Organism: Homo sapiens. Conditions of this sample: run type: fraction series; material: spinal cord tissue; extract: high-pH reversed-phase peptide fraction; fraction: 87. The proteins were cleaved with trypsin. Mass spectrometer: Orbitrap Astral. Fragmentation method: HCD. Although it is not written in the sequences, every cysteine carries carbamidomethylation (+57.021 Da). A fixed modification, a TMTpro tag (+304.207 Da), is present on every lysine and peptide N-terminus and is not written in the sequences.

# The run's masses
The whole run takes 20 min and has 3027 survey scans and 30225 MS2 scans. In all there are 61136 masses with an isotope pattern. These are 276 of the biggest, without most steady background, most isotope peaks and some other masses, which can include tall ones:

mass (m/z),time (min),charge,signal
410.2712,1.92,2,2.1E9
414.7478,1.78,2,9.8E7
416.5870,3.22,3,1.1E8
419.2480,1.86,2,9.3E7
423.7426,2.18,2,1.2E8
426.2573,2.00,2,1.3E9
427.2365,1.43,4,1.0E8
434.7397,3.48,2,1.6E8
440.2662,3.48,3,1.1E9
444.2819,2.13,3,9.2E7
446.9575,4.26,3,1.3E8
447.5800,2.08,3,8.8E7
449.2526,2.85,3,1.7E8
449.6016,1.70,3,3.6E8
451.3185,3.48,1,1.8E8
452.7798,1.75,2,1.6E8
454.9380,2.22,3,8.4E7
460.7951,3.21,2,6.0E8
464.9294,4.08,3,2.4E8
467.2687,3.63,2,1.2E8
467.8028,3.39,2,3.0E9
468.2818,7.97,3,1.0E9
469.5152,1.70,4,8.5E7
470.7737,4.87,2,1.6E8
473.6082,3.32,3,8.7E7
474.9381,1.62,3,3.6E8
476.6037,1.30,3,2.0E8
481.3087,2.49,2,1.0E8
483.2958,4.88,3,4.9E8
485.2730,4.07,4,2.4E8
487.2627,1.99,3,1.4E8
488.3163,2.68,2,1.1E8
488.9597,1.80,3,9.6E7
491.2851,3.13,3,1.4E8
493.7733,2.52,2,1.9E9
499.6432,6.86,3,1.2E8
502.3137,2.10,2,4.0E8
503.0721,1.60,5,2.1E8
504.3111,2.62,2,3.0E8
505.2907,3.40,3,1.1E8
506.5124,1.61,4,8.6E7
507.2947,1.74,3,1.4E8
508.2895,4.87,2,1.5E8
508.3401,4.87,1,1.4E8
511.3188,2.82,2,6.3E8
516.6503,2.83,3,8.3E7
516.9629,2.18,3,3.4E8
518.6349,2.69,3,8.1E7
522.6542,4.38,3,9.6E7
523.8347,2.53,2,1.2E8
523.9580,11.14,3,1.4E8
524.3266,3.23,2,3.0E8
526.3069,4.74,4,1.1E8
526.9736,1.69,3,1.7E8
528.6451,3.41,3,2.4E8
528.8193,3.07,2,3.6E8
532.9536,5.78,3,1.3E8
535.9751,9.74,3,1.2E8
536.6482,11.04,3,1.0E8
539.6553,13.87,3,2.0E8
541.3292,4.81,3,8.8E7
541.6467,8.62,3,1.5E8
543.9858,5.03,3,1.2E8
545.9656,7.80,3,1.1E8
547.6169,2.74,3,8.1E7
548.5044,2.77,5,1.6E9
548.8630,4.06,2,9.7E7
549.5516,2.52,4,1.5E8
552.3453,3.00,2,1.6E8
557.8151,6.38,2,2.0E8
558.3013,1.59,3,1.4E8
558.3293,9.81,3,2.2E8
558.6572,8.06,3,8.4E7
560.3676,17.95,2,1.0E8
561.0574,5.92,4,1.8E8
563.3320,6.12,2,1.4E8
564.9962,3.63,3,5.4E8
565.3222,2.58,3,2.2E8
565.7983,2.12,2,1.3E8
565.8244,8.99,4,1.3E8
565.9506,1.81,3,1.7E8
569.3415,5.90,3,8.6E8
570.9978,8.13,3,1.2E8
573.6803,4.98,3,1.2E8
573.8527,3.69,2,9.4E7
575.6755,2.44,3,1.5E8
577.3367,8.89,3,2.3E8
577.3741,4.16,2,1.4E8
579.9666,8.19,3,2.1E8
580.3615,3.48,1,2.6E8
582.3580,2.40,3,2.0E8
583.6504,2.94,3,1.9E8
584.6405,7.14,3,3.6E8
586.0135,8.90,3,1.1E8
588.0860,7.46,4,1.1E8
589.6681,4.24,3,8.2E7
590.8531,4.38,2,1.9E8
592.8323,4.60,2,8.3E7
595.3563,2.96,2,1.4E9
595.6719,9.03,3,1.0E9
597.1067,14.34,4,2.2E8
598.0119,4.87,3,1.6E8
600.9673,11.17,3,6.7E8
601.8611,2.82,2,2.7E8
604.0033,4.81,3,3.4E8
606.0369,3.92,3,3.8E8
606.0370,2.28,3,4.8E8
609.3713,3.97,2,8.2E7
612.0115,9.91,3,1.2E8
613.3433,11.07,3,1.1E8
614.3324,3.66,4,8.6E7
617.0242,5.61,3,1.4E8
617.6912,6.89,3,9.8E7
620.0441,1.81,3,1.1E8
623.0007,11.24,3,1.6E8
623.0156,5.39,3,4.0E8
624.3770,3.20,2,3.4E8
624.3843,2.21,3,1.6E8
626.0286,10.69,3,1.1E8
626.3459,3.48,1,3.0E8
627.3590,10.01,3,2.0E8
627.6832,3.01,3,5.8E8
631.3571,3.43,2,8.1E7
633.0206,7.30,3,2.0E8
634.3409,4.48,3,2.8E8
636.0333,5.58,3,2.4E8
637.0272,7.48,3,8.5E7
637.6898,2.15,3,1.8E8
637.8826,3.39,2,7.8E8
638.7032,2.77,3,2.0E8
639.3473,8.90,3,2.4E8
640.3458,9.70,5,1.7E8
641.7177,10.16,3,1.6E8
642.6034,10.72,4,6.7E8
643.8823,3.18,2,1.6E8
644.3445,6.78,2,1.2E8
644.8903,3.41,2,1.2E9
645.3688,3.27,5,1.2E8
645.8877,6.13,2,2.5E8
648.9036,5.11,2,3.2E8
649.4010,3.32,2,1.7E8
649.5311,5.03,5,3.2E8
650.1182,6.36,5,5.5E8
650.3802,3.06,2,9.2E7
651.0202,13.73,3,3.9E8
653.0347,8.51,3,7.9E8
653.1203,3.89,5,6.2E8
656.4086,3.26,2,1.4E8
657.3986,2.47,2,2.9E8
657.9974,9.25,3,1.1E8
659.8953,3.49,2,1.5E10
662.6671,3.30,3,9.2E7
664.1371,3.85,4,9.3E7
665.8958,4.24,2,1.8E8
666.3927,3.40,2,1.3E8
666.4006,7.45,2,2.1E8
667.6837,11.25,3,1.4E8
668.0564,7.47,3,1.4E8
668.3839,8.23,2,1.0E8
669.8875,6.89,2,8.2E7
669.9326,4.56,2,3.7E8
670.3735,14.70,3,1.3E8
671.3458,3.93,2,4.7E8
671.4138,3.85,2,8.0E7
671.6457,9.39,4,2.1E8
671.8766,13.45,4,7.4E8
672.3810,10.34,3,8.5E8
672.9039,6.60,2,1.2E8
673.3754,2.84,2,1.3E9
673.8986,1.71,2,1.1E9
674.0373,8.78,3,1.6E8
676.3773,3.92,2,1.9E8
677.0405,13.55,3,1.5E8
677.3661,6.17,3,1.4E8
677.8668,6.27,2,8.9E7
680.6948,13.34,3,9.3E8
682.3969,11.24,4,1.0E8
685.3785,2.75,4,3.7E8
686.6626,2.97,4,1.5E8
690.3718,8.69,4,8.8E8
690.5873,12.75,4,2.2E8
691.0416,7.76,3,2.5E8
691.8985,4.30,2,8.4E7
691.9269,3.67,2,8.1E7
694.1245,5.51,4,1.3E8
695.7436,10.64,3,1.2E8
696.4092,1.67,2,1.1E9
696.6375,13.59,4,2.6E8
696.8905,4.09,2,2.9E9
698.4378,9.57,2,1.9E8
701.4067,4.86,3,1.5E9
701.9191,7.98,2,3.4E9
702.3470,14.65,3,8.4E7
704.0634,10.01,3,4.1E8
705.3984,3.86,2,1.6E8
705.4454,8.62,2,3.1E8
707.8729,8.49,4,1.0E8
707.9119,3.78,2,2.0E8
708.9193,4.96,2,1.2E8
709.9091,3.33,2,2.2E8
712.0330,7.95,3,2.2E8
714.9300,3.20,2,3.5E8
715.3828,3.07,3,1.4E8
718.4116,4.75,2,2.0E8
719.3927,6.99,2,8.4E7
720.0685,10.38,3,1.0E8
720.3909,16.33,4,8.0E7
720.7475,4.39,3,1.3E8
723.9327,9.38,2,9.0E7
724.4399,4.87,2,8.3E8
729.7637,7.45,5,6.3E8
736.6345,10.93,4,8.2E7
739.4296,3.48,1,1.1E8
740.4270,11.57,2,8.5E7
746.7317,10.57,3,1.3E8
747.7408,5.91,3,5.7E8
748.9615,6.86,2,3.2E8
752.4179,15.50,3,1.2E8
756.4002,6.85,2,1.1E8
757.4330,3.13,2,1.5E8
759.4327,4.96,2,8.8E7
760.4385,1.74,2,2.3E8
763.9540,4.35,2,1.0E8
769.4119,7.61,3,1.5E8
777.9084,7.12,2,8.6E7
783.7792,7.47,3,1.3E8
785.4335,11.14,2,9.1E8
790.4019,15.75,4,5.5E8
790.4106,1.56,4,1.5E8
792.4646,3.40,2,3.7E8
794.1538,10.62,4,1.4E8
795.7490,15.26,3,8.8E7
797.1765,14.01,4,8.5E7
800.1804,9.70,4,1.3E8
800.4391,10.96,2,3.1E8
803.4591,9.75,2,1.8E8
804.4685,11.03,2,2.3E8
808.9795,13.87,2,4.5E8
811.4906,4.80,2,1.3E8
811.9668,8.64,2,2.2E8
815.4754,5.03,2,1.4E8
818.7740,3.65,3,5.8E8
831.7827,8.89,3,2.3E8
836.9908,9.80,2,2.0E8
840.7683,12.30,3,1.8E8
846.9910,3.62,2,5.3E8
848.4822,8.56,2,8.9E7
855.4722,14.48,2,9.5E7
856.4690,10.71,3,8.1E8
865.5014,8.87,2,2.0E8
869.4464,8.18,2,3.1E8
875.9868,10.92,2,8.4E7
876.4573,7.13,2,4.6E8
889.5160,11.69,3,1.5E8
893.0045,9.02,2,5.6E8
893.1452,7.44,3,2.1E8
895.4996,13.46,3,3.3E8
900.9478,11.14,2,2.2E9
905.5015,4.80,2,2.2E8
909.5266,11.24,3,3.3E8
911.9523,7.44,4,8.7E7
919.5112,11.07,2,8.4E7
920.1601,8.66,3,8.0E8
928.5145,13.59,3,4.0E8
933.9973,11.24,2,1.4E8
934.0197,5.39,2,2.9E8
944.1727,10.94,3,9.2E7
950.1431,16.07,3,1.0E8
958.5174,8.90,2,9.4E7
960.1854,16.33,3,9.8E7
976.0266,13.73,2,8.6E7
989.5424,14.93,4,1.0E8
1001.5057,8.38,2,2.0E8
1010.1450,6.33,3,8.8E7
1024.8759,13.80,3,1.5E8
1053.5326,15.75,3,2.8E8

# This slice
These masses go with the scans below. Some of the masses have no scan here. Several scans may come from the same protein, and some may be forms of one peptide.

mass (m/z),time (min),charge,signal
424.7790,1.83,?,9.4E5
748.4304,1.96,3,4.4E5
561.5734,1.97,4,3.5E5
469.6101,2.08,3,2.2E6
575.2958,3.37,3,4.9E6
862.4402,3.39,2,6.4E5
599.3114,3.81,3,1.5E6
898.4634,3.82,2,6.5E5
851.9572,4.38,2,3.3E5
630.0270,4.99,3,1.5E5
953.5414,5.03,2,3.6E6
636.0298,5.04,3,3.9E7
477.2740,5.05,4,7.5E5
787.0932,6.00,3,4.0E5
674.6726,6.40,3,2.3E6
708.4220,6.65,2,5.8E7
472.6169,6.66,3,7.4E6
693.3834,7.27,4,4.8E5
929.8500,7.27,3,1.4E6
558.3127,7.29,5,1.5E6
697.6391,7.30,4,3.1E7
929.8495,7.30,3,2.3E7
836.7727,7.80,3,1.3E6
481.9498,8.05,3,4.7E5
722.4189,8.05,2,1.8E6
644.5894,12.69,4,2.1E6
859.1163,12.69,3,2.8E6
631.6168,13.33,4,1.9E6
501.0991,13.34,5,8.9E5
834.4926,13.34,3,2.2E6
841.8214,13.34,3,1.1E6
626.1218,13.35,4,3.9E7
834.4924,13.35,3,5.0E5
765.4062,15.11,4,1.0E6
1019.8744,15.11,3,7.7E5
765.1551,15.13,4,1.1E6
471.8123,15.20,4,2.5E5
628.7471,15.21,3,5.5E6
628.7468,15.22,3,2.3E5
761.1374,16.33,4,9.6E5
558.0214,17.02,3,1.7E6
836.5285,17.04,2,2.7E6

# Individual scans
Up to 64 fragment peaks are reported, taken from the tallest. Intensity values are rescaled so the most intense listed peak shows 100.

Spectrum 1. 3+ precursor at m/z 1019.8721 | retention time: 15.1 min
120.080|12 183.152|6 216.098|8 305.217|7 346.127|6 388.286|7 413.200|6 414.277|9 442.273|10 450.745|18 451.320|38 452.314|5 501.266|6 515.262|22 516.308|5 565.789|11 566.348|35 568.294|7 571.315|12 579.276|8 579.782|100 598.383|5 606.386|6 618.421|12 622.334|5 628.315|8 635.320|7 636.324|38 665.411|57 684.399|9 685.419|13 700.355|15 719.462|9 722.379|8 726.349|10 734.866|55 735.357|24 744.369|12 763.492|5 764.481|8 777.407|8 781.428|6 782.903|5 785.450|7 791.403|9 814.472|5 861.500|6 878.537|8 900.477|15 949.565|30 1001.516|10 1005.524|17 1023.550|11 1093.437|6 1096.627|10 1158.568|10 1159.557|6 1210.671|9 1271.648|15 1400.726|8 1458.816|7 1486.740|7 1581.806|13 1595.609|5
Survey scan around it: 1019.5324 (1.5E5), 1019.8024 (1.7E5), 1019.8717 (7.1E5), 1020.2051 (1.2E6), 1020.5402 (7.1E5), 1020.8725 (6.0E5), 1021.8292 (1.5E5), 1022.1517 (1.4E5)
ID: HELTDEELQSLFTNFANVVDK 0.99
Protein: Afamin (AFM, P43652)
Explained peaks:
* 451.320 = y1
* 566.348 = y2
* 665.411 = y3
* 764.481 = y4
* 878.537 = y5
* 949.565 = y6
* 1096.627 = y7
* 1210.671 = y8
* 1458.816 = y10
* 442.273 = b1
* 571.315 = b2
* 684.399 = b3
* 785.450 = b4
* 900.477 = b5
* 450.745 = b5++
* 515.262 = b6++
* 1158.568 = b7
* 579.782 = b7++
* 1271.648 = b8
* 636.324 = b8++
* 700.355 = b9++
* 1486.740 = b10
* 861.500 = y5-NH3
* 734.866 = b10-H2O++
* 735.357 = b10-NH3++
* 1581.806 = b11-H2O
* 791.403 = b11-H2O++
* 414.277 = a1
* 216.098 = internal QS
* 346.127 = internal TDE
* 120.080 = imm(F)

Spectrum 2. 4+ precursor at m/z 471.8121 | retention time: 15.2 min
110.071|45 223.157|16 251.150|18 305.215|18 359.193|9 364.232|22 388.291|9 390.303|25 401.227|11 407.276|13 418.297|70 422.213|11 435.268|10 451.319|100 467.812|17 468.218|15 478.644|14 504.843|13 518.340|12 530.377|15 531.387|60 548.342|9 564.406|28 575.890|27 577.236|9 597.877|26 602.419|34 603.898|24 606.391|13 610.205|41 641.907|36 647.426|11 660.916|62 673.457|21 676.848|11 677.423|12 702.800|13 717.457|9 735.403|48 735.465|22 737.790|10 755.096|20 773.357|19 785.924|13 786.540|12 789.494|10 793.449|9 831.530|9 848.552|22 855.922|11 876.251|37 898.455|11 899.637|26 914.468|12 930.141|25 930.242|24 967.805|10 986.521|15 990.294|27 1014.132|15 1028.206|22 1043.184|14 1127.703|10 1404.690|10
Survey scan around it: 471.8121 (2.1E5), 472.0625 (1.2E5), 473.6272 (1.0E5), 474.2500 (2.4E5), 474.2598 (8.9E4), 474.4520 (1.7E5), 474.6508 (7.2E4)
ID: ILAAILHLGNLK 0.99
Protein: Unconventional myosin-Id (MYO1D, O94832)
Explained peaks:
* 451.319 = y1
* 564.406 = y2
* 735.465 = y4
* 848.552 = y5
* 606.391 = y8++
* 641.907 = y9++
* 677.423 = y10++
* 418.297 = b1
* 531.387 = b2
* 602.419 = b3
* 673.457 = b4
* 786.540 = b5
* 899.637 = b6
* 603.898 = b9++
* 660.916 = b10++
* 717.457 = b11++
* 831.530 = y5-NH3
* 597.877 = y8-NH3++
* 390.303 = a1
* 223.157 = internal LH-CO
* 251.150 = internal LH
* 364.232 = internal ILH
* 422.213 = internal HLGN
* 435.268 = internal AILH
* 110.071 = imm(H)
* 305.215 = intact tag

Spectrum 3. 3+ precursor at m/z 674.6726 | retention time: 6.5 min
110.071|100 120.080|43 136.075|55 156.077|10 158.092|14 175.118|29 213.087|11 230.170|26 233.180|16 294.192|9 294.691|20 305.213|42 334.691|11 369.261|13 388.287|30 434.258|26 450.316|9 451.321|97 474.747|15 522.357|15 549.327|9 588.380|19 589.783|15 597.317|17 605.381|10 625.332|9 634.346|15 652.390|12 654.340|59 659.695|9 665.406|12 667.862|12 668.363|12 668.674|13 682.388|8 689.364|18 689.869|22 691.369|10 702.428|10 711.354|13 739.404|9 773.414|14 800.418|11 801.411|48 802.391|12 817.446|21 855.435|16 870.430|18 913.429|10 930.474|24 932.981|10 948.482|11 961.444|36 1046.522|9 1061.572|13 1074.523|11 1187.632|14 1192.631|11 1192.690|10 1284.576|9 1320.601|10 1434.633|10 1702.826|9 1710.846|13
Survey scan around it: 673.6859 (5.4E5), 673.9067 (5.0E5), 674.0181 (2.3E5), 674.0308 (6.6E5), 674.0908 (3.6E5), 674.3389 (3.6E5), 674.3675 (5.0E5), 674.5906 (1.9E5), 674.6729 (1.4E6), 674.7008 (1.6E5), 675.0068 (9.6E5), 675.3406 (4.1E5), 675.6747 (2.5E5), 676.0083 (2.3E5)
ID: EYGFCIMDNHK 0.99
Protein: DNA topoisomerase 1 (TOP1, P11387)
Explained peaks:
* 451.321 = y1
* 588.380 = y2
* 294.691 = y2++
* 702.428 = y3
* 817.446 = y4
* 948.482 = y5
* 474.747 = y5++
* 1061.572 = y6
* 434.258 = b1
* 597.317 = b2
* 654.340 = b3
* 801.411 = b4
* 961.444 = b5
* 1074.523 = b6
* 1320.601 = b8
* 1434.633 = b9
* 800.418 = y4-NH3
* 930.474 = y5-H2O
* 773.414 = a4
* 1046.522 = a6
* 668.674 = precursor-H2O+++
* 110.071 = imm(H)
* 120.080 = imm(F)
* 136.075 = imm(Y)
* 305.213 = intact tag

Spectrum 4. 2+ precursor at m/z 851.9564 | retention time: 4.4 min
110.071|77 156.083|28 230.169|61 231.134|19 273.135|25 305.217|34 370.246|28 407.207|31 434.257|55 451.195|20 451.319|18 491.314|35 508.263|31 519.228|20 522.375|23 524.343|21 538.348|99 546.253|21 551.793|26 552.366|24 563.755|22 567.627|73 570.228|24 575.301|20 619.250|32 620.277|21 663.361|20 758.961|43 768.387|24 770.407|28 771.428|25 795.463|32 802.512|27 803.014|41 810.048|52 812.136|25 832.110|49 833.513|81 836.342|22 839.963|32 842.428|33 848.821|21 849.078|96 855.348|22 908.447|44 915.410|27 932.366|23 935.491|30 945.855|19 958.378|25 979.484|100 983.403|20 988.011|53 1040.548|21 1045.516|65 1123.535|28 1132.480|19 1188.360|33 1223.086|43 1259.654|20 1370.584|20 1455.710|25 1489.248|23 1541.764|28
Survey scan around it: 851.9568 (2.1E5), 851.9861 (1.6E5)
ID: ETQNMAWSK 0.99
Protein: Mitochondrial import inner membrane translocase subunit Tim23B (TIMM23B, Q5SRD1) (or a close relative)
Explained peaks:
* 451.319 = y1
* 538.348 = y2
* 795.463 = y4
* 1040.548 = y6
* 434.257 = b1
* 663.361 = b3
* 908.447 = b5
* 979.484 = b6

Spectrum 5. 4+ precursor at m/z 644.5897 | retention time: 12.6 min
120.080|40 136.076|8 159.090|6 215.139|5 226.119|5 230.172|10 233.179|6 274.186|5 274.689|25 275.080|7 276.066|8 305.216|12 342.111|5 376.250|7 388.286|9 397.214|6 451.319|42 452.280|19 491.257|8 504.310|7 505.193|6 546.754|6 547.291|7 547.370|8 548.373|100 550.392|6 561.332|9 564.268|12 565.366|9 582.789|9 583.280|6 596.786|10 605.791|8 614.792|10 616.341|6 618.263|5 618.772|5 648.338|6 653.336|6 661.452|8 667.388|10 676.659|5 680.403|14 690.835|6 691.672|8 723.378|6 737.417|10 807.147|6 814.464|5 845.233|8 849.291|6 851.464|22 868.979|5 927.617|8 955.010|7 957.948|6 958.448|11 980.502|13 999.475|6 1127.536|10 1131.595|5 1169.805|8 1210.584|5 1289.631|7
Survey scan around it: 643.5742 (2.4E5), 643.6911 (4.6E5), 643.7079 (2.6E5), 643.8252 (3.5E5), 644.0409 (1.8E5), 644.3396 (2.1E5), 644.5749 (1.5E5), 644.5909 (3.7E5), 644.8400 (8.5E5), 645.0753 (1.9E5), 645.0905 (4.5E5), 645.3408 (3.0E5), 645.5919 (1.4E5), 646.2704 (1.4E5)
ID: FLDGNEM(+15.99)TLADCNLLPK 0.99
Protein: Chloride intracellular channel protein 4 (CLIC4, Q9Y696)
Explained peaks:
* 451.319 = y1
* 548.373 = y2
* 274.689 = y2++
* 661.452 = y3
* 452.280 = b1
* 565.366 = b2
* 680.403 = b3
* 737.417 = b4
* 851.464 = b5
* 980.502 = b6
* 1127.536 = b7
* 1210.584 = b8-H2O
* 215.139 = internal TL
* 275.080 = internal CN
* 276.066 = internal DC
* 120.080 = imm(F)
* 305.216 = intact tag

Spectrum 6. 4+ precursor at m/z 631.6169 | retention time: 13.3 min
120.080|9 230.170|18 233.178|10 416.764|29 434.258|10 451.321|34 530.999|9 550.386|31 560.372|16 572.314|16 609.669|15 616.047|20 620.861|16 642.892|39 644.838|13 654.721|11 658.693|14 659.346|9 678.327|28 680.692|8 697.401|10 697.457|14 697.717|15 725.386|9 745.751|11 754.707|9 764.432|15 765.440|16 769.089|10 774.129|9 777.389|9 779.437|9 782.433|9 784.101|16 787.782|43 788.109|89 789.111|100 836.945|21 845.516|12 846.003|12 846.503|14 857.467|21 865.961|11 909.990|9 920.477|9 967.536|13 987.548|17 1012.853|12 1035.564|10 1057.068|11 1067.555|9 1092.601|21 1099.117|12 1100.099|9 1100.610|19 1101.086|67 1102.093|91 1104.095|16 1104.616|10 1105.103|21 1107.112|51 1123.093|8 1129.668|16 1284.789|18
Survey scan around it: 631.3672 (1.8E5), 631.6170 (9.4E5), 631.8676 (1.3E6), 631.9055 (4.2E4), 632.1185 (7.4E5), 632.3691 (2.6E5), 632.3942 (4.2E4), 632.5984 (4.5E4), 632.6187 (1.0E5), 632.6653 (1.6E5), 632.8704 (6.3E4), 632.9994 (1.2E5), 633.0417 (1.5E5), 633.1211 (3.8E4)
ID: EEDKEPLIELFVK with a sodium ion in place of a proton (+21.982 Da); the site is not settled 0.90
Protein: Chloride intracellular channel protein 4 (CLIC4, Q9Y696)
Explained peaks:
* 451.321 = y1
* 550.386 = y2
* 697.457 = y3
* 1284.789 = y8
* 642.892 = y8++
* 616.047 = y10+++
* 697.401 = y12+++
* 434.258 = b1
* 678.327 = b3
* 857.467 = b9++
* 987.548 = b11++
* 1092.601 = b4-H2O
* 120.080 = imm(F)

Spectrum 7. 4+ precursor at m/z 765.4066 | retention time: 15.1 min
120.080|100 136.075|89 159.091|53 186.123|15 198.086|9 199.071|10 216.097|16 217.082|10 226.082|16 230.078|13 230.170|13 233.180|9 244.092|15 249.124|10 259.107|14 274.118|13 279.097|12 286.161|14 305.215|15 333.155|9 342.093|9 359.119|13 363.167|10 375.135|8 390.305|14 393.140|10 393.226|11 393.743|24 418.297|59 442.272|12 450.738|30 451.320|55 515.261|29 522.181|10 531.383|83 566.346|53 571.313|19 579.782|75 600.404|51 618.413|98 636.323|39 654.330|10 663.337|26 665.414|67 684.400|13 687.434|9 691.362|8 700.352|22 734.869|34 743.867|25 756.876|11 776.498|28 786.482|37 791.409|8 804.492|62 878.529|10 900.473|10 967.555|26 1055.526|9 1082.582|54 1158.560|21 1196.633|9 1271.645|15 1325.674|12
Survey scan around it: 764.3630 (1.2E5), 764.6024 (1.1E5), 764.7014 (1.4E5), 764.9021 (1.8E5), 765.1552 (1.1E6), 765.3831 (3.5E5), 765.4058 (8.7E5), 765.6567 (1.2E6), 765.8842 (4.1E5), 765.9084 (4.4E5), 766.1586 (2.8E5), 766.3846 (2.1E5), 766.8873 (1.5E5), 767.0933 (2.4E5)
ID: HELTDEELQSLFTNFANVVDK via the M+1 peak 0.98
Protein: Afamin (AFM, P43652)
Explained peaks:
* 451.320 = y1
* 566.346 = y2
* 665.414 = y3
* 878.529 = y5
* 442.272 = b1
* 571.313 = b2
* 286.161 = b2++
* 684.400 = b3
* 393.226 = b4++
* 900.473 = b5
* 450.738 = b5++
* 515.261 = b6++
* 1158.560 = b7
* 579.782 = b7++
* 1271.645 = b8
* 636.323 = b8++
* 700.352 = b9++
* 743.867 = b10++
* 734.869 = b10-H2O++
* 791.409 = b11-H2O++
* 333.155 = internal NFA
* 363.167 = internal FTN
* 120.080 = imm(F)
* 305.215 = intact tag

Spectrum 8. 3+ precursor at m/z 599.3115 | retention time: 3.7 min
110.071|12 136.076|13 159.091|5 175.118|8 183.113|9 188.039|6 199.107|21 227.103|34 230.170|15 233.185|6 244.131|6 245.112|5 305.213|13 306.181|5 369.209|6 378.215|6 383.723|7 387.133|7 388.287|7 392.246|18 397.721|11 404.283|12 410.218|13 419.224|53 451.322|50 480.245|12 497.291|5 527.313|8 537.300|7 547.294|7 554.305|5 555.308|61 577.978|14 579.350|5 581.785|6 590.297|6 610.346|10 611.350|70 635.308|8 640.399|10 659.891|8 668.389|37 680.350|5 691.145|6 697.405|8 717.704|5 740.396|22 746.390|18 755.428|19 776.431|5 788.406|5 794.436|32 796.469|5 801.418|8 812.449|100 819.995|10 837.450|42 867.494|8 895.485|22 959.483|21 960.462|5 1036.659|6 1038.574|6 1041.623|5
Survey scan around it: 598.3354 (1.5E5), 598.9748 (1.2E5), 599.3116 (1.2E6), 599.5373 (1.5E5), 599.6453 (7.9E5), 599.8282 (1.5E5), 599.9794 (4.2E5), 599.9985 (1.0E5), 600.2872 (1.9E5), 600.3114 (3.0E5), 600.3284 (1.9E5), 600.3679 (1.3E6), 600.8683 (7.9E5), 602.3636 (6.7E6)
ID: SYLSGM(+15.99)PECK 0.99
Protein: AP-2 complex subunit mu (AP2M1, Q96CW1)
Explained peaks:
* 451.322 = y1
* 611.350 = y2
* 306.181 = y2++
* 740.396 = y3
* 837.450 = y4
* 419.224 = y4++
* 392.246 = b1
* 555.308 = b2
* 668.389 = b3
* 755.428 = b4
* 812.449 = b5
* 959.483 = b6
* 410.218 = y4-H2O++
* 537.300 = b2-H2O
* 794.436 = b5-H2O
* 895.485 = b6-CH4SO
* 527.313 = a2
* 640.399 = a3
* 577.978 = precursor-CH4SO+++
* 199.107 = internal PE-CO
* 227.103 = internal PE
* 387.133 = internal PEC
* 136.076 = imm(Y)
* 305.213 = intact tag

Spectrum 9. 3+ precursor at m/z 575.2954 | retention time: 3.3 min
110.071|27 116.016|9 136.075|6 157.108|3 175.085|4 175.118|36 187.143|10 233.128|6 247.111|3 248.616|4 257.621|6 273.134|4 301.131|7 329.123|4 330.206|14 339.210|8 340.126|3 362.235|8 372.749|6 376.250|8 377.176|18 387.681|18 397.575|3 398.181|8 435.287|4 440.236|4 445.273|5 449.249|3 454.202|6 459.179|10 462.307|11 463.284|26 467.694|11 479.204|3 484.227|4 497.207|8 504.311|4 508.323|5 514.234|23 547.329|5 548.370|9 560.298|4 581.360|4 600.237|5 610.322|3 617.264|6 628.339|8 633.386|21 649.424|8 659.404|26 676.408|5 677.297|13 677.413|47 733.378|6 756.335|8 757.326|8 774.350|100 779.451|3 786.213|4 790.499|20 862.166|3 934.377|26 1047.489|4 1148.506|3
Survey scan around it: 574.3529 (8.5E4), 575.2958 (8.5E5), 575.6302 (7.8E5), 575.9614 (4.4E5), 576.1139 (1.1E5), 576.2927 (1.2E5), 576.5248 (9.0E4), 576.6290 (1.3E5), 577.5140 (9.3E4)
ID: GTLTLCPYHSDR 0.99
Protein: 26S proteasome non-ATPase regulatory subunit 2 (PSMD2, Q13200)
Explained peaks:
* 175.118 = y1
* 377.176 = y3
* 514.234 = y4
* 257.621 = y4++
* 677.297 = y5
* 774.350 = y6
* 387.681 = y6++
* 934.377 = y7
* 467.694 = y7++
* 1148.506 = y9
* 362.235 = b1
* 463.284 = b2
* 677.413 = b4
* 790.499 = b5
* 157.108 = y1-H2O
* 497.207 = y4-NH3
* 248.616 = y4-H2O++
* 756.335 = y6-H2O
* 757.326 = y6-NH3
* 459.179 = y7-NH3++
* 445.273 = b2-H2O
* 659.404 = b4-H2O
* 435.287 = a2
* 548.370 = a3
* 273.134 = internal YH-CO
* 301.131 = internal YH
* 340.126 = internal HSD
* 398.181 = internal PYH
* 600.237 = internal PYHSD
* 110.071 = imm(H)
* 136.075 = imm(Y)

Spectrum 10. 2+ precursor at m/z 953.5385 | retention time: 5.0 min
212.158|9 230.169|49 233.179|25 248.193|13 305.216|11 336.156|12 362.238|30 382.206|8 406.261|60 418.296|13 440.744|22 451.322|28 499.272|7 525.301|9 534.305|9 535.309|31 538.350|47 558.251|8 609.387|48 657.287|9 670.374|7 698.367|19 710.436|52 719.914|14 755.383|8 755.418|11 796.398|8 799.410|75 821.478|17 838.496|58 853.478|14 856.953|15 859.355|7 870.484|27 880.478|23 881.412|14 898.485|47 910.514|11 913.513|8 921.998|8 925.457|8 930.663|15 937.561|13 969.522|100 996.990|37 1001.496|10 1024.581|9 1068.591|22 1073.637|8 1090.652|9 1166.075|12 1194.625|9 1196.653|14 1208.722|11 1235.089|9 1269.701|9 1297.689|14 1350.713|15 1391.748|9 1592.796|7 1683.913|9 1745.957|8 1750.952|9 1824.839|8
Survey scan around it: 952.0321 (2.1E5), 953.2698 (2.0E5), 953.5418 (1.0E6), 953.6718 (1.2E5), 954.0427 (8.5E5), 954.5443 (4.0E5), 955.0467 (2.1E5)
ID: TEYTVAVQTASK 0.99
Protein: Phytanoyl-CoA hydroxylase-interacting protein-like (PHYHIPL, Q96FC7)
Explained peaks:
* 451.322 = y1
* 538.350 = y2
* 609.387 = y3
* 710.436 = y4
* 838.496 = y5
* 937.561 = y6
* 1208.722 = y9
* 406.261 = b1
* 535.309 = b2
* 698.367 = b3
* 799.410 = b4
* 898.485 = b5
* 969.522 = b6
* 1068.591 = b7
* 1196.653 = b8
* 1297.689 = b9
* 821.478 = y5-NH3
* 1090.652 = y8-NH3
* 880.478 = b5-H2O
* 1350.713 = b10-H2O
* 670.374 = a3
* 870.484 = a5
* 1269.701 = a9
* 305.216 = intact tag

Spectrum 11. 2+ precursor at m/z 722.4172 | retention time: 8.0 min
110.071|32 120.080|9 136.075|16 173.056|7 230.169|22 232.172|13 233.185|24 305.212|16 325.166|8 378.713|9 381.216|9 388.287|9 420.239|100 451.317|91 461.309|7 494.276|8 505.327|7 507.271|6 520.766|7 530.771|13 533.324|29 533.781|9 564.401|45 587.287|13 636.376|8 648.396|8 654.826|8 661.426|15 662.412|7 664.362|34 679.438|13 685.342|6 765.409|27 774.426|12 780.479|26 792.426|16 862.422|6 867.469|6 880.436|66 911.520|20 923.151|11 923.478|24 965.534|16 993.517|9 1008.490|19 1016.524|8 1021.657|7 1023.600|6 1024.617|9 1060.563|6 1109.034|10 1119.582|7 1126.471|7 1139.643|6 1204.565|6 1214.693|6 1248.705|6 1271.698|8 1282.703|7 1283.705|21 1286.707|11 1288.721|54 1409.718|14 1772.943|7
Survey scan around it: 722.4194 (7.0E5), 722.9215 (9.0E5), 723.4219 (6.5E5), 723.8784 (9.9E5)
ID: DLMTDLK 0.90
Protein: Annexin A6 (ANXA6, P08133)
Explained peaks:
* 451.317 = y1
* 564.401 = y2
* 679.438 = y3
* 780.479 = y4
* 911.520 = y5
* 420.239 = b1
* 533.324 = b2
* 664.362 = b3
* 765.409 = b4
* 880.436 = b5
* 993.517 = b6
* 661.426 = y3-H2O
* 662.412 = y3-NH3
* 862.422 = b5-H2O
* 505.327 = a2
* 636.376 = a3
* 305.212 = intact tag

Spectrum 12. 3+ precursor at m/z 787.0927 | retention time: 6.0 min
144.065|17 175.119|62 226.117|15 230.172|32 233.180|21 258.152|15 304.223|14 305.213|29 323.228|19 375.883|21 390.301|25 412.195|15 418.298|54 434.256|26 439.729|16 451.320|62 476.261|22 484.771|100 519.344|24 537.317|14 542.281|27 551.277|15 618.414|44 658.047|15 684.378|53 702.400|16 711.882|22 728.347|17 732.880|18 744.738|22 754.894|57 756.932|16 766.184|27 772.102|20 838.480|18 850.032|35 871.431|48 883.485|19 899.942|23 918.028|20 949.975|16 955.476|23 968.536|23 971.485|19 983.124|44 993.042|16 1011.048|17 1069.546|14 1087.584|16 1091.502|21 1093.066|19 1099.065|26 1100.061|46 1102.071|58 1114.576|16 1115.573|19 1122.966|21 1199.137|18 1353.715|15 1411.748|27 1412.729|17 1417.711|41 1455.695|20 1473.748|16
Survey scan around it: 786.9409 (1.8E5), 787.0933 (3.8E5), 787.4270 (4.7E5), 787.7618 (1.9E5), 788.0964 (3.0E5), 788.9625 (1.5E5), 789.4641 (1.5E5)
ID: LTVPTAPYEDQRPAGGGGLR 0.90
Protein: Phosphoglucomutase-like protein 5 (PGM5, Q15124)
Explained peaks:
* 175.119 = y1
* 684.378 = y8
* 968.536 = y10
* 484.771 = y10++
* 542.281 = y11++
* 871.431 = y17++
* 971.485 = y19++
* 418.298 = b1
* 519.344 = b2
* 618.414 = b3
* 476.261 = y10-NH3++
* 1455.695 = y14-NH3
* 728.347 = y14-NH3++
* 390.301 = a1
* 226.117 = internal PAG
* 305.213 = intact tag

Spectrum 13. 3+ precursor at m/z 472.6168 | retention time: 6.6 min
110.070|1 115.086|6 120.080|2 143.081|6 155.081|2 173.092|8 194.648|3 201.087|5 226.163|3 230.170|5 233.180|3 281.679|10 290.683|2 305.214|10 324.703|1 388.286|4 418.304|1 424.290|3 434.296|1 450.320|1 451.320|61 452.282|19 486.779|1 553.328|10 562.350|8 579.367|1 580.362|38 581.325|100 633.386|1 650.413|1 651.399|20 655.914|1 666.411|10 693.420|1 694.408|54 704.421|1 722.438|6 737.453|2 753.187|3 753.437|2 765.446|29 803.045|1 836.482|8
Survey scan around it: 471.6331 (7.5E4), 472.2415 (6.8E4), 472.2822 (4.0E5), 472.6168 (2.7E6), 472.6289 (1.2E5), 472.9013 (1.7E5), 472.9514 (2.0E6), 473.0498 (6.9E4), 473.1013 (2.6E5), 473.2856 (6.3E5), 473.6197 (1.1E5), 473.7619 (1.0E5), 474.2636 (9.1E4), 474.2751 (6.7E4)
ID: FEIAAEK 0.99
Protein: Phytanoyl-CoA hydroxylase-interacting protein-like (PHYHIPL, Q96FC7)
Explained peaks:
* 451.320 = y1
* 226.163 = y1++
* 580.362 = y2
* 290.683 = y2++
* 651.399 = y3
* 722.438 = y4
* 452.282 = b1
* 581.325 = b2
* 694.408 = b3
* 765.446 = b4
* 836.482 = b5
* 434.296 = y1-NH3
* 562.350 = y2-H2O
* 281.679 = y2-H2O++
* 633.386 = y3-H2O
* 704.421 = y4-H2O
* 424.290 = a1
* 553.328 = a2
* 666.411 = a3
* 737.453 = a4
* 115.086 = internal AA-CO
* 143.081 = internal AA
* 173.092 = internal AE-CO
* 201.087 = internal AE
* 120.080 = imm(F)
* 305.214 = intact tag

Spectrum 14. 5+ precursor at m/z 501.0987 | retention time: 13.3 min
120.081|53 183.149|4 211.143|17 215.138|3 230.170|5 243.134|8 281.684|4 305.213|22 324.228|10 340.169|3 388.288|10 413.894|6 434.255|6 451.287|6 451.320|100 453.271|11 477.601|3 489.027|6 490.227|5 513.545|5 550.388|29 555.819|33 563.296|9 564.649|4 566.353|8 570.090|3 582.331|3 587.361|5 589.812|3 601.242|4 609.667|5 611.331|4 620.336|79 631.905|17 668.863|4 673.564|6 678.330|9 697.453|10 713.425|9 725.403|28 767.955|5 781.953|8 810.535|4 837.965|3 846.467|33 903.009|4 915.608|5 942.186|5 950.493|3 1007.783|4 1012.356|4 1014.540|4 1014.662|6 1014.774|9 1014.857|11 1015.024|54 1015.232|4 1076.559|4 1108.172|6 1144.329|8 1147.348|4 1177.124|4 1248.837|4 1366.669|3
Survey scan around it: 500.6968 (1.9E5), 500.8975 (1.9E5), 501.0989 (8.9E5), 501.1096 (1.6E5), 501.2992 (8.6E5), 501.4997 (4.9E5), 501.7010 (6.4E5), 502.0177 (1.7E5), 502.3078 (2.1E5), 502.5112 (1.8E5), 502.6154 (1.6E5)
Against scan 6, the neutral mass is about 21.98 Da lighter. The peaks in common include scan 6's b1, b3, y1, y2 and y3. Shifted by that mass, divided by the ion's charge: that scan's b9++ to 846.467, y8++ to 631.905.
ID: EEDKEPLIELFVK 0.99
Protein: Chloride intracellular channel protein 4 (CLIC4, Q9Y696)
Explained peaks:
* 451.320 = y1
* 550.388 = y2
* 697.453 = y3
* 810.535 = y4
* 631.905 = y8++
* 434.255 = b1
* 563.296 = b2
* 678.330 = b3
* 555.819 = b4++
* 620.336 = b5++
* 668.863 = b6++
* 725.403 = b7++
* 781.953 = b8++
* 846.467 = b9++
* 903.009 = b10++
* 611.331 = b5-H2O++
* 837.965 = b9-NH3++
* 183.149 = internal PL-CO
* 211.143 = internal PL
* 215.138 = internal IE-CO
* 243.134 = internal IE
* 324.228 = internal PLI
* 453.271 = internal EPLI
* 566.353 = internal PLIEL
* 713.425 = internal PLIELF
* 120.081 = imm(F)
* 305.213 = intact tag

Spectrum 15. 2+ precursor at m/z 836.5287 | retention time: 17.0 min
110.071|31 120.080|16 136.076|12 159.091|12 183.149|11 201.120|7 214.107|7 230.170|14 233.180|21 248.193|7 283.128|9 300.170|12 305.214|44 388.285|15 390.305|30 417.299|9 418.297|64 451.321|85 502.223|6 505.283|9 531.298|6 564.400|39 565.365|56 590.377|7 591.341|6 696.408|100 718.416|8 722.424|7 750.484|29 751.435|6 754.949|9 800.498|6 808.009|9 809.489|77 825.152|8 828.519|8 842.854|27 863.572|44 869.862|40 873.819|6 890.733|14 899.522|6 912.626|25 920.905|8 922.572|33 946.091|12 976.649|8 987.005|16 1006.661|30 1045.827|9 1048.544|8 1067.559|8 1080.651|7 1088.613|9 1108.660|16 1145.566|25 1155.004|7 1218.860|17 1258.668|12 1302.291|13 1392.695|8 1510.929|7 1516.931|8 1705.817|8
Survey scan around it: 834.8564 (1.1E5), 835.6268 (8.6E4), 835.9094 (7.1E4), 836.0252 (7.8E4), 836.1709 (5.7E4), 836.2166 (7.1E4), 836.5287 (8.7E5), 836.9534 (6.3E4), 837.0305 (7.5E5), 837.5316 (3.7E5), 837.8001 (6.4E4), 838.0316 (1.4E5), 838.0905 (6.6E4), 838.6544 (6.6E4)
ID: LFMILWLK 0.99
Protein: Chloride intracellular channel protein 4 (CLIC4, Q9Y696) (or a close relative)
Explained peaks:
* 451.321 = y1
* 564.400 = y2
* 750.484 = y3
* 863.572 = y4
* 976.649 = y5
* 418.297 = b1
* 565.365 = b2
* 696.408 = b3
* 809.489 = b4
* 922.572 = b5
* 1108.660 = b6
* 390.305 = a1
* 1080.651 = a6
* 300.170 = internal LW
* 505.283 = internal FMIL
* 120.080 = imm(F)
* 159.091 = imm(W)
* 305.214 = intact tag

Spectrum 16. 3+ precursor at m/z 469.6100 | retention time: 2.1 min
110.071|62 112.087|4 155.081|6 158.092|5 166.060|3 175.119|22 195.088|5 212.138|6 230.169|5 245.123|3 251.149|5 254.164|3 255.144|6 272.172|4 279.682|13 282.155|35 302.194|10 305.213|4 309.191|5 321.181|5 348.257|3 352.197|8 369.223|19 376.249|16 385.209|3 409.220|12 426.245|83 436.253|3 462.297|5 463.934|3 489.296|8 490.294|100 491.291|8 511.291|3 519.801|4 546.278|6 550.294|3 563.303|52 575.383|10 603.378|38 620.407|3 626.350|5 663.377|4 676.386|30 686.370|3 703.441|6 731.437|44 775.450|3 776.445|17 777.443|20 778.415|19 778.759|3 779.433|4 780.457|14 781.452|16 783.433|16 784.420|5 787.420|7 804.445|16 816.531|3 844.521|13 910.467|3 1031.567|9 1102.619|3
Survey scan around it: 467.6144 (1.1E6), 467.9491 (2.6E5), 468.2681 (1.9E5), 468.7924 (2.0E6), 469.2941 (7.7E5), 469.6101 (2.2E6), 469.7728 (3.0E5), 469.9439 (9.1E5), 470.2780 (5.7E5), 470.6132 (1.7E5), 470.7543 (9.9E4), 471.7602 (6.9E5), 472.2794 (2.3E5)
ID: ANIQLHGPPR 0.99
Protein: Basigin (BSG, P35613)
Explained peaks:
* 175.119 = y1
* 272.172 = y2
* 369.223 = y3
* 426.245 = y4
* 563.303 = y5
* 282.155 = y5++
* 676.386 = y6
* 804.445 = y7
* 1031.567 = y9
* 376.249 = b1
* 490.294 = b2
* 603.378 = b3
* 731.437 = b4
* 844.521 = b5
* 491.291 = b6++
* 519.801 = b7++
* 158.092 = y1-NH3
* 255.144 = y2-NH3
* 352.197 = y3-NH3
* 409.220 = y4-NH3
* 546.278 = y5-NH3
* 787.420 = y7-NH3
* 511.291 = b7-NH3++
* 348.257 = a1
* 462.297 = a2
* 575.383 = a3
* 703.441 = a4
* 463.934 = precursor-NH3+++
* 155.081 = internal GP
* 195.088 = internal HG
* 251.149 = internal LH
* 110.071 = imm(H)
* 112.087 = imm(R-NH3)
* 305.213 = intact tag

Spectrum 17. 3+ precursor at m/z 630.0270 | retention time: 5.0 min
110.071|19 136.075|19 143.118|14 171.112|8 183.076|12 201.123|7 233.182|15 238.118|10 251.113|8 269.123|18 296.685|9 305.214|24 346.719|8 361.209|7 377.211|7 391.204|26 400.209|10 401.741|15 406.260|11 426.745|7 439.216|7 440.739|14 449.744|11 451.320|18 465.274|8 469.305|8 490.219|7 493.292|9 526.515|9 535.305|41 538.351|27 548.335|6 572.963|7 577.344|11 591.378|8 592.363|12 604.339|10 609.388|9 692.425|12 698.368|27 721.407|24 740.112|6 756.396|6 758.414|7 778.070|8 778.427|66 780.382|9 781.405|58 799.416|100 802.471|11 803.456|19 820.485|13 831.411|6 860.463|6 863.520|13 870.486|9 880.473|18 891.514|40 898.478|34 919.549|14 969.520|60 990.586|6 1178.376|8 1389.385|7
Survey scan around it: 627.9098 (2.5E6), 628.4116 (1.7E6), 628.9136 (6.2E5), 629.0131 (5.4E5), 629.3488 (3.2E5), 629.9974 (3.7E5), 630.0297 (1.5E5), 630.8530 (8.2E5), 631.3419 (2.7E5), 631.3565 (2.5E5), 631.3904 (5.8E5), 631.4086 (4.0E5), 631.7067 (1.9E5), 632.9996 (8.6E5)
Relative to scan 10, this peptide measures about 18.00 Da lighter. Recurring here: that scan's b2, b3, b4, b5, b6, y1, y2 and y3. Moved by the same mass: scan 10's y4 to 692.425, y5 to 820.485, y6 to 919.549.
ID: TEYTVAVQT(-18.01)ASK 0.90
Protein: Phytanoyl-CoA hydroxylase-interacting protein-like (PHYHIPL, Q96FC7)
Explained peaks:
* 451.320 = y1
* 538.351 = y2
* 609.388 = y3
* 692.425 = y4
* 346.719 = y4++
* 820.485 = y5
* 919.549 = y6
* 990.586 = y7
* 406.260 = b1
* 535.305 = b2
* 698.368 = b3
* 799.416 = b4
* 898.478 = b5
* 969.520 = b6
* 591.378 = y3-H2O
* 592.363 = y3-NH3
* 296.685 = y3-NH3++
* 802.471 = y5-H2O
* 803.456 = y5-NH3
* 401.741 = y5-H2O++
* 781.405 = b4-H2O
* 880.473 = b5-H2O
* 870.486 = a5
* 143.118 = internal VA-CO
* 171.112 = internal VA
* 201.123 = internal TV
* 136.075 = imm(Y)
* 305.214 = intact tag

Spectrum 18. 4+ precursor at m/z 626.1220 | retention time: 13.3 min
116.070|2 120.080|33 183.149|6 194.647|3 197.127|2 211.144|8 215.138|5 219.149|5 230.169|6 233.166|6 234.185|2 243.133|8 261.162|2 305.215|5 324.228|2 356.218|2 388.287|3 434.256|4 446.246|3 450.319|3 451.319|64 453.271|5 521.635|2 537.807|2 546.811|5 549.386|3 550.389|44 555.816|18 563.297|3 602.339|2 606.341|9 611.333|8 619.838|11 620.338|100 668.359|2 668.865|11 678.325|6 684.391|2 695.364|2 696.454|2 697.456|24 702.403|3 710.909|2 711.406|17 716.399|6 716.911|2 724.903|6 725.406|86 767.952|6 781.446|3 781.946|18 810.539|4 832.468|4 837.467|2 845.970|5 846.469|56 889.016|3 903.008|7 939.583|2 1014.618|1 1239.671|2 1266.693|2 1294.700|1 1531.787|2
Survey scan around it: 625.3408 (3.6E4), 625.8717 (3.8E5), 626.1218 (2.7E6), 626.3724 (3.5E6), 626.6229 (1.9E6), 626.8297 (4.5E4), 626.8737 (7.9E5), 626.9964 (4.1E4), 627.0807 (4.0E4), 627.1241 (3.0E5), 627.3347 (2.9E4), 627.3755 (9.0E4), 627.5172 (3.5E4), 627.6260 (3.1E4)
The same neutral mass as scan 14, at another charge and at about the same time. The peaks in common include scan 14's b7++, b8++, b9++, b10++, y1, y2, y3 and y4.
ID: EEDKEPLIELFVK 0.99
Protein: Chloride intracellular channel protein 4 (CLIC4, Q9Y696)
Explained peaks:
* 451.319 = y1
* 550.389 = y2
* 697.456 = y3
* 810.539 = y4
* 939.583 = y5
* 434.256 = b1
* 563.297 = b2
* 678.325 = b3
* 555.816 = b4++
* 1239.671 = b5
* 620.338 = b5++
* 668.865 = b6++
* 725.406 = b7++
* 781.946 = b8++
* 846.469 = b9++
* 903.008 = b10++
* 546.811 = b4-H2O++
* 611.333 = b5-H2O++
* 716.399 = b7-H2O++
* 837.467 = b9-H2O++
* 183.149 = internal PL-CO
* 211.144 = internal PL
* 215.138 = internal IE-CO
* 233.166 = internal LF-CO
* 243.133 = internal IE
* 261.162 = internal LF
* 324.228 = internal PLI
* 356.218 = internal LIE
* 453.271 = internal EPLI
* 120.080 = imm(F)
* 305.215 = intact tag

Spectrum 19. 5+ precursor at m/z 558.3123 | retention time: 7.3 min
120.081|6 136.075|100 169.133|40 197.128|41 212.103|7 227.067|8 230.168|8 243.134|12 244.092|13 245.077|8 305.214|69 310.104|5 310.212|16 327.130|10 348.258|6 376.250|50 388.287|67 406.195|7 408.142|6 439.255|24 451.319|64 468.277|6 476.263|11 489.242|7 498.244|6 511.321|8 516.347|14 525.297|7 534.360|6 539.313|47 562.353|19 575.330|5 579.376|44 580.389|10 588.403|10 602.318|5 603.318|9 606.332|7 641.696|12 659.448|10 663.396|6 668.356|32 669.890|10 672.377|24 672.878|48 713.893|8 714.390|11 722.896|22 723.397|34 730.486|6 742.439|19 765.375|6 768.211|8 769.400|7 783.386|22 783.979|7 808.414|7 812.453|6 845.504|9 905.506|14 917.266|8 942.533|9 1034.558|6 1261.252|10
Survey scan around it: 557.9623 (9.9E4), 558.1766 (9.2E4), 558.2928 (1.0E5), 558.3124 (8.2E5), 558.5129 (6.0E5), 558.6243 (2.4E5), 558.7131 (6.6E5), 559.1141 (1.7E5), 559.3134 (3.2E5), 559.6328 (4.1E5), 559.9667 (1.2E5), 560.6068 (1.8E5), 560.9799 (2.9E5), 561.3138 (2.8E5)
ID: AYEDQTKPVLEYYQK 0.99
Protein: GTP:AMP phosphotransferase AK3, mitochondrial (AK3, Q9UIJ7)
Explained peaks:
* 451.319 = y1
* 579.376 = y2
* 742.439 = y3
* 905.506 = y4
* 672.377 = y8++
* 376.250 = b1
* 539.313 = b2
* 668.356 = b3
* 783.386 = b4
* 722.896 = b7++
* 562.353 = y2-NH3
* 765.375 = b4-H2O
* 713.893 = b7-H2O++
* 714.390 = b7-NH3++
* 812.453 = b9-NH3++
* 348.258 = a1
* 511.321 = a2
* 169.133 = internal PV-CO
* 197.128 = internal PV
* 227.067 = internal ED-H2O
* 243.134 = internal LE
* 244.092 = internal DQ
* 245.077 = internal ED
* 310.212 = internal PVL
* 327.130 = internal YY
* 406.195 = internal LEY
* 408.142 = internal YED
* 439.255 = internal PVLE
* 602.318 = internal PVLEY
* 136.075 = imm(Y)
* 305.214 = intact tag
* 723.397 = b7++ 13C

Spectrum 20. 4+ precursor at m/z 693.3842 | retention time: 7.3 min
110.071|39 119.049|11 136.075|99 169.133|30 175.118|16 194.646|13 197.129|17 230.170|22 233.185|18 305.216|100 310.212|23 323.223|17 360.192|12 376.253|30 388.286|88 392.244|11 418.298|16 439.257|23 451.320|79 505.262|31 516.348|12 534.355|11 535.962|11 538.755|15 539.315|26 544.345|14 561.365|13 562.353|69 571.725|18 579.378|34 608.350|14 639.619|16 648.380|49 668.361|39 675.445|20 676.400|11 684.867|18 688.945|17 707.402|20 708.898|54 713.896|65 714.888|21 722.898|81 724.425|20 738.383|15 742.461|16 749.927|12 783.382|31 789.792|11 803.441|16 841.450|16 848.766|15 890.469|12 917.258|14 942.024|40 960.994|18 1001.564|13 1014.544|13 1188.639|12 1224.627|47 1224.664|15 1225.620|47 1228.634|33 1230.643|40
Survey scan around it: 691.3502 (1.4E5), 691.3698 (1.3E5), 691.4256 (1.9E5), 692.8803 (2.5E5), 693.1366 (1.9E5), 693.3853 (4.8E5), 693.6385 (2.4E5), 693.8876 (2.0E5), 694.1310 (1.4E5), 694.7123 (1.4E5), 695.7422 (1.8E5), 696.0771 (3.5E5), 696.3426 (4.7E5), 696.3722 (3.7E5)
Against scan 19, this peptide measures about 17.02 Da lighter. The peaks in common include that scan's b1, b2, b3, b4, b7++ and y1. Shifted by that mass: scan 19's y2 to 562.353.
ID: AYEDQTKPVLEYYQ(-17.03)K 0.50 / other 0.50
Protein: GTP:AMP phosphotransferase AK3, mitochondrial (AK3, Q9UIJ7), if the peptide is right
Explained peaks:
* 451.320 = y1
* 562.353 = y2
* 376.253 = b1
* 539.315 = b2
* 668.361 = b3
* 783.382 = b4
* 722.898 = b7++
* 942.024 = b11++
* 544.345 = y2-H2O
* 707.402 = y3-H2O
* 713.896 = b7-H2O++
* 1014.544 = b12-H2O++
* 310.212 = internal PVL
* 439.257 = internal PVLE
* 505.262 = internal VLEY
* 136.075 = imm(Y)
* 305.216 = intact tag

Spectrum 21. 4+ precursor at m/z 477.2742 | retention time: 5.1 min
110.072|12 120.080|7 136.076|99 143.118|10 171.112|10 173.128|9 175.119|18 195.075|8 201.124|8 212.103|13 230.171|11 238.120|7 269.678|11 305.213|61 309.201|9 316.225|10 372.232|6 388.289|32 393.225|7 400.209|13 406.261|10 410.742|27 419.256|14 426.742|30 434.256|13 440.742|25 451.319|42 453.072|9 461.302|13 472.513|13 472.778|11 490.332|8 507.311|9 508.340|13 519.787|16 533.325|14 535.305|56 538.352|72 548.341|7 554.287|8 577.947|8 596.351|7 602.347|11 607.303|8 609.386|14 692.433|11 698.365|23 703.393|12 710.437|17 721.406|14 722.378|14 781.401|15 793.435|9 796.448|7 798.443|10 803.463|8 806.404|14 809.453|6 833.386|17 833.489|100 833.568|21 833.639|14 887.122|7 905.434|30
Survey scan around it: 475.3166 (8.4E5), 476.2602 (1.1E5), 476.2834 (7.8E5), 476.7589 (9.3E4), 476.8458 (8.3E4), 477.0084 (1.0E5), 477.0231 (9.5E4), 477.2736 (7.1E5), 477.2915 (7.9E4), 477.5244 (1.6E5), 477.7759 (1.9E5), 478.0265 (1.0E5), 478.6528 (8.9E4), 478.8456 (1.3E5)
Same neutral mass as scan 10, in a different charge state and at about the same time. Shared peaks include scan 10's b1, b2, b3, y1, y2, y3 and y4.
ID: TEYTVAVQTASK 0.99
Protein: Phytanoyl-CoA hydroxylase-interacting protein-like (PHYHIPL, Q96FC7)
Explained peaks:
* 451.319 = y1
* 538.352 = y2
* 269.678 = y2++
* 609.386 = y3
* 710.437 = y4
* 406.261 = b1
* 535.305 = b2
* 698.365 = b3
* 692.433 = y4-H2O
* 410.742 = y5-H2O++
* 596.351 = y9-NH3++
* 781.401 = b4-H2O
* 507.311 = a2
* 472.778 = precursor-H2O++++
* 136.076 = imm(Y)
* 305.213 = intact tag

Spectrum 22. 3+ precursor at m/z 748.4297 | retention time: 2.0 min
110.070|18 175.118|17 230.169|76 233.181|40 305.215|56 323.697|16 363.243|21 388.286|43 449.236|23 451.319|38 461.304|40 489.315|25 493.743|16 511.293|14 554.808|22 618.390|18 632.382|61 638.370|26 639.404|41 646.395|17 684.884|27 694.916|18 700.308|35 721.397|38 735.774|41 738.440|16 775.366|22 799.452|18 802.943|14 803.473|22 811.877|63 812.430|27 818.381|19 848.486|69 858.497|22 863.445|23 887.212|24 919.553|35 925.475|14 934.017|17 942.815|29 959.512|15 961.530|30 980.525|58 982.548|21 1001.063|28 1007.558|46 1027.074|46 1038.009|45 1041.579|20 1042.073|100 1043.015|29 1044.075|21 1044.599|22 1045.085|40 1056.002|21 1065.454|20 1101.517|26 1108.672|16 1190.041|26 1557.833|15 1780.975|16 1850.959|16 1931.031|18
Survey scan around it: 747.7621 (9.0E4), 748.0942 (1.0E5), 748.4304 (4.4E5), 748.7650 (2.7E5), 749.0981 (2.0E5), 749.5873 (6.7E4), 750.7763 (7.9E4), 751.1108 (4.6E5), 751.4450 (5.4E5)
ID: GVGQANKPDETSK 0.99
Protein: Zinc finger protein 638 (ZNF638, Q14966)
Explained peaks:
* 451.319 = y1
* 639.404 = y3
* 980.525 = y6
* 799.452 = y9++
* 461.304 = b2
* 646.395 = b4
* 632.382 = b7++
* 738.440 = b9++
* 802.943 = b10++
* 618.390 = a4
* 305.215 = intact tag

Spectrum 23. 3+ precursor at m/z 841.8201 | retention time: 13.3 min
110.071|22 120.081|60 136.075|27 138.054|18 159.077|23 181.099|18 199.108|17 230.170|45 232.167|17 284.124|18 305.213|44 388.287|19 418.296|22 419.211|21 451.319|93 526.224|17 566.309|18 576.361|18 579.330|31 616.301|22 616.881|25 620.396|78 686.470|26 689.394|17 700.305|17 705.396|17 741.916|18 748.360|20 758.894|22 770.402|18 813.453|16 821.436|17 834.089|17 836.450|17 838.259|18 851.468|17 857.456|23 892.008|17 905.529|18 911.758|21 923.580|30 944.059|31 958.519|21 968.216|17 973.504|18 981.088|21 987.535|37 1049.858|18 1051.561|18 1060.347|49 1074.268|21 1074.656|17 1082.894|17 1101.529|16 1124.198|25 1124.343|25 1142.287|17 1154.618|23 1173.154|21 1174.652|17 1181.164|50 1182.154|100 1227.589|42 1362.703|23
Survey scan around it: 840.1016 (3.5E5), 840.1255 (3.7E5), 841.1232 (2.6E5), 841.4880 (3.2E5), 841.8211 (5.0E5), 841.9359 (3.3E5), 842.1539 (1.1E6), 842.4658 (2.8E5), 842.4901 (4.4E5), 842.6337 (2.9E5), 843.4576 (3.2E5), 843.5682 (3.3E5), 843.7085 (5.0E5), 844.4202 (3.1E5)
Same neutral mass as scan 6, in a different charge state and at about the same time. Shared peaks include that scan's b9++, b11++ and y1.
ID: EEDKEPLIELFVK + a sodium ion in place of a proton (+21.982 Da) (site open) 0.90
Protein: Chloride intracellular channel protein 4 (CLIC4, Q9Y696)
Explained peaks:
* 451.319 = y1
* 1074.656 = y6
* 923.580 = y10++
* 981.088 = y11++
* 857.456 = b9++
* 987.535 = b11++
* 120.081 = imm(F)
* 305.213 = intact tag

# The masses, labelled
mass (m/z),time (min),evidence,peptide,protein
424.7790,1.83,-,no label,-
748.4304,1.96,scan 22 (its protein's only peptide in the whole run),GVGQANKPDETSK,ZNF638 (rests on one peptide)
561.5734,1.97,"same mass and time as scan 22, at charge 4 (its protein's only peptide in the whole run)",GVGQANKPDETSK,ZNF638 (rests on one peptide)
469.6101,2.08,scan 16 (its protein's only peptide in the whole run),ANIQLHGPPR,BSG (rests on one peptide)
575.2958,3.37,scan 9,GTLTLCPYHSDR,PSMD2
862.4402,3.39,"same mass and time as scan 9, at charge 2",GTLTLCPYHSDR,PSMD2
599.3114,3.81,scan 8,SYLSGM(+15.99)PECK,AP2M1
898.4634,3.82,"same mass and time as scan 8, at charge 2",SYLSGM(+15.99)PECK,AP2M1
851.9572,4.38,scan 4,ETQNMAWSK,TIMM23B (or a close relative)
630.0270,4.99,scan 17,TEYTVAVQT(-18.01)ASK,PHYHIPL
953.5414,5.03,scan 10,TEYTVAVQTASK,PHYHIPL
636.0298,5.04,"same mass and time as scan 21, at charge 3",TEYTVAVQTASK,PHYHIPL
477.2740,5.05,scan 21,TEYTVAVQTASK,PHYHIPL
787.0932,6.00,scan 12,LTVPTAPYEDQRPAGGGGLR,PGM5
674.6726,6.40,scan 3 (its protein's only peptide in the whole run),EYGFCIMDNHK,TOP1 (rests on one peptide)
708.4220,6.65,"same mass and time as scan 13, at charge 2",FEIAAEK,PHYHIPL
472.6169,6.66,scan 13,FEIAAEK,PHYHIPL
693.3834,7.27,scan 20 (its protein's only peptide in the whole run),AYEDQTKPVLEYYQ(-17.03)K (uncertain),"AK3, if the peptide is right (rests on one peptide)"
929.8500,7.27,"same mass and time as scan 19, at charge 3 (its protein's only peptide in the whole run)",AYEDQTKPVLEYYQK,AK3 (rests on one peptide)
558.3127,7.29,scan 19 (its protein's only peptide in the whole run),AYEDQTKPVLEYYQK,AK3 (rests on one peptide)
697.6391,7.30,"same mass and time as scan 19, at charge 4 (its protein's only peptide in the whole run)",AYEDQTKPVLEYYQK,AK3 (rests on one peptide)
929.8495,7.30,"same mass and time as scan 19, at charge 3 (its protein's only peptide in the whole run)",AYEDQTKPVLEYYQK,AK3 (rests on one peptide)
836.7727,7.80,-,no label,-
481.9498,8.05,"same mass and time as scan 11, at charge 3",DLMTDLK,ANXA6
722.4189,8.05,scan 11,DLMTDLK,ANXA6
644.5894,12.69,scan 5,FLDGNEM(+15.99)TLADCNLLPK,CLIC4
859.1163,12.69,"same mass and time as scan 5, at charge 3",FLDGNEM(+15.99)TLADCNLLPK,CLIC4
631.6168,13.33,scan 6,EEDKEPLIELFVK with a sodium ion in place of a proton (+21.982 Da); the site is not settled,CLIC4
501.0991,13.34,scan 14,EEDKEPLIELFVK,CLIC4
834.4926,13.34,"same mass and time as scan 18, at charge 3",EEDKEPLIELFVK,CLIC4
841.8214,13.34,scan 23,"EEDKEPLIELFVK plus a sodium ion in place of a proton (+21.982 Da), site not determined",CLIC4
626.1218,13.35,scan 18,EEDKEPLIELFVK,CLIC4
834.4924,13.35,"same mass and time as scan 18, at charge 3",EEDKEPLIELFVK,CLIC4
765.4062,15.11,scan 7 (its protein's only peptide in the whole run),HELTDEELQSLFTNFANVVDK via the M+1 peak,AFM (rests on one peptide)
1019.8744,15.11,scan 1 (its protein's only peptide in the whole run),HELTDEELQSLFTNFANVVDK,AFM (rests on one peptide)
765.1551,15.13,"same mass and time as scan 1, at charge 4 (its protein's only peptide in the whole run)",HELTDEELQSLFTNFANVVDK,AFM (rests on one peptide)
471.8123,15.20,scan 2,ILAAILHLGNLK,MYO1D
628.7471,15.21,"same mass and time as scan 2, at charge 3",ILAAILHLGNLK,MYO1D
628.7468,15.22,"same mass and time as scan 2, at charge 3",ILAAILHLGNLK,MYO1D
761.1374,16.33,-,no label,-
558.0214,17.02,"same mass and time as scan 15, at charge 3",LFMILWLK,CLIC4 (or a close relative)
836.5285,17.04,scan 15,LFMILWLK,CLIC4 (or a close relative)

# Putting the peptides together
- Scans 5, 6, 14, 15, 18 and 23: 3 peptides of Chloride intracellular channel protein 4 (CLIC4, Q9Y696). These scans cover residues 12-24, 41-48 and 178-194 of its 253 residues. 1 of the peptides could also come from a close relative.
- Scans 10, 13, 17 and 21: 2 peptides of Phytanoyl-CoA hydroxylase-interacting protein-like (PHYHIPL, Q96FC7). These scans cover residues 128-139 and 252-258 of its 376 residues.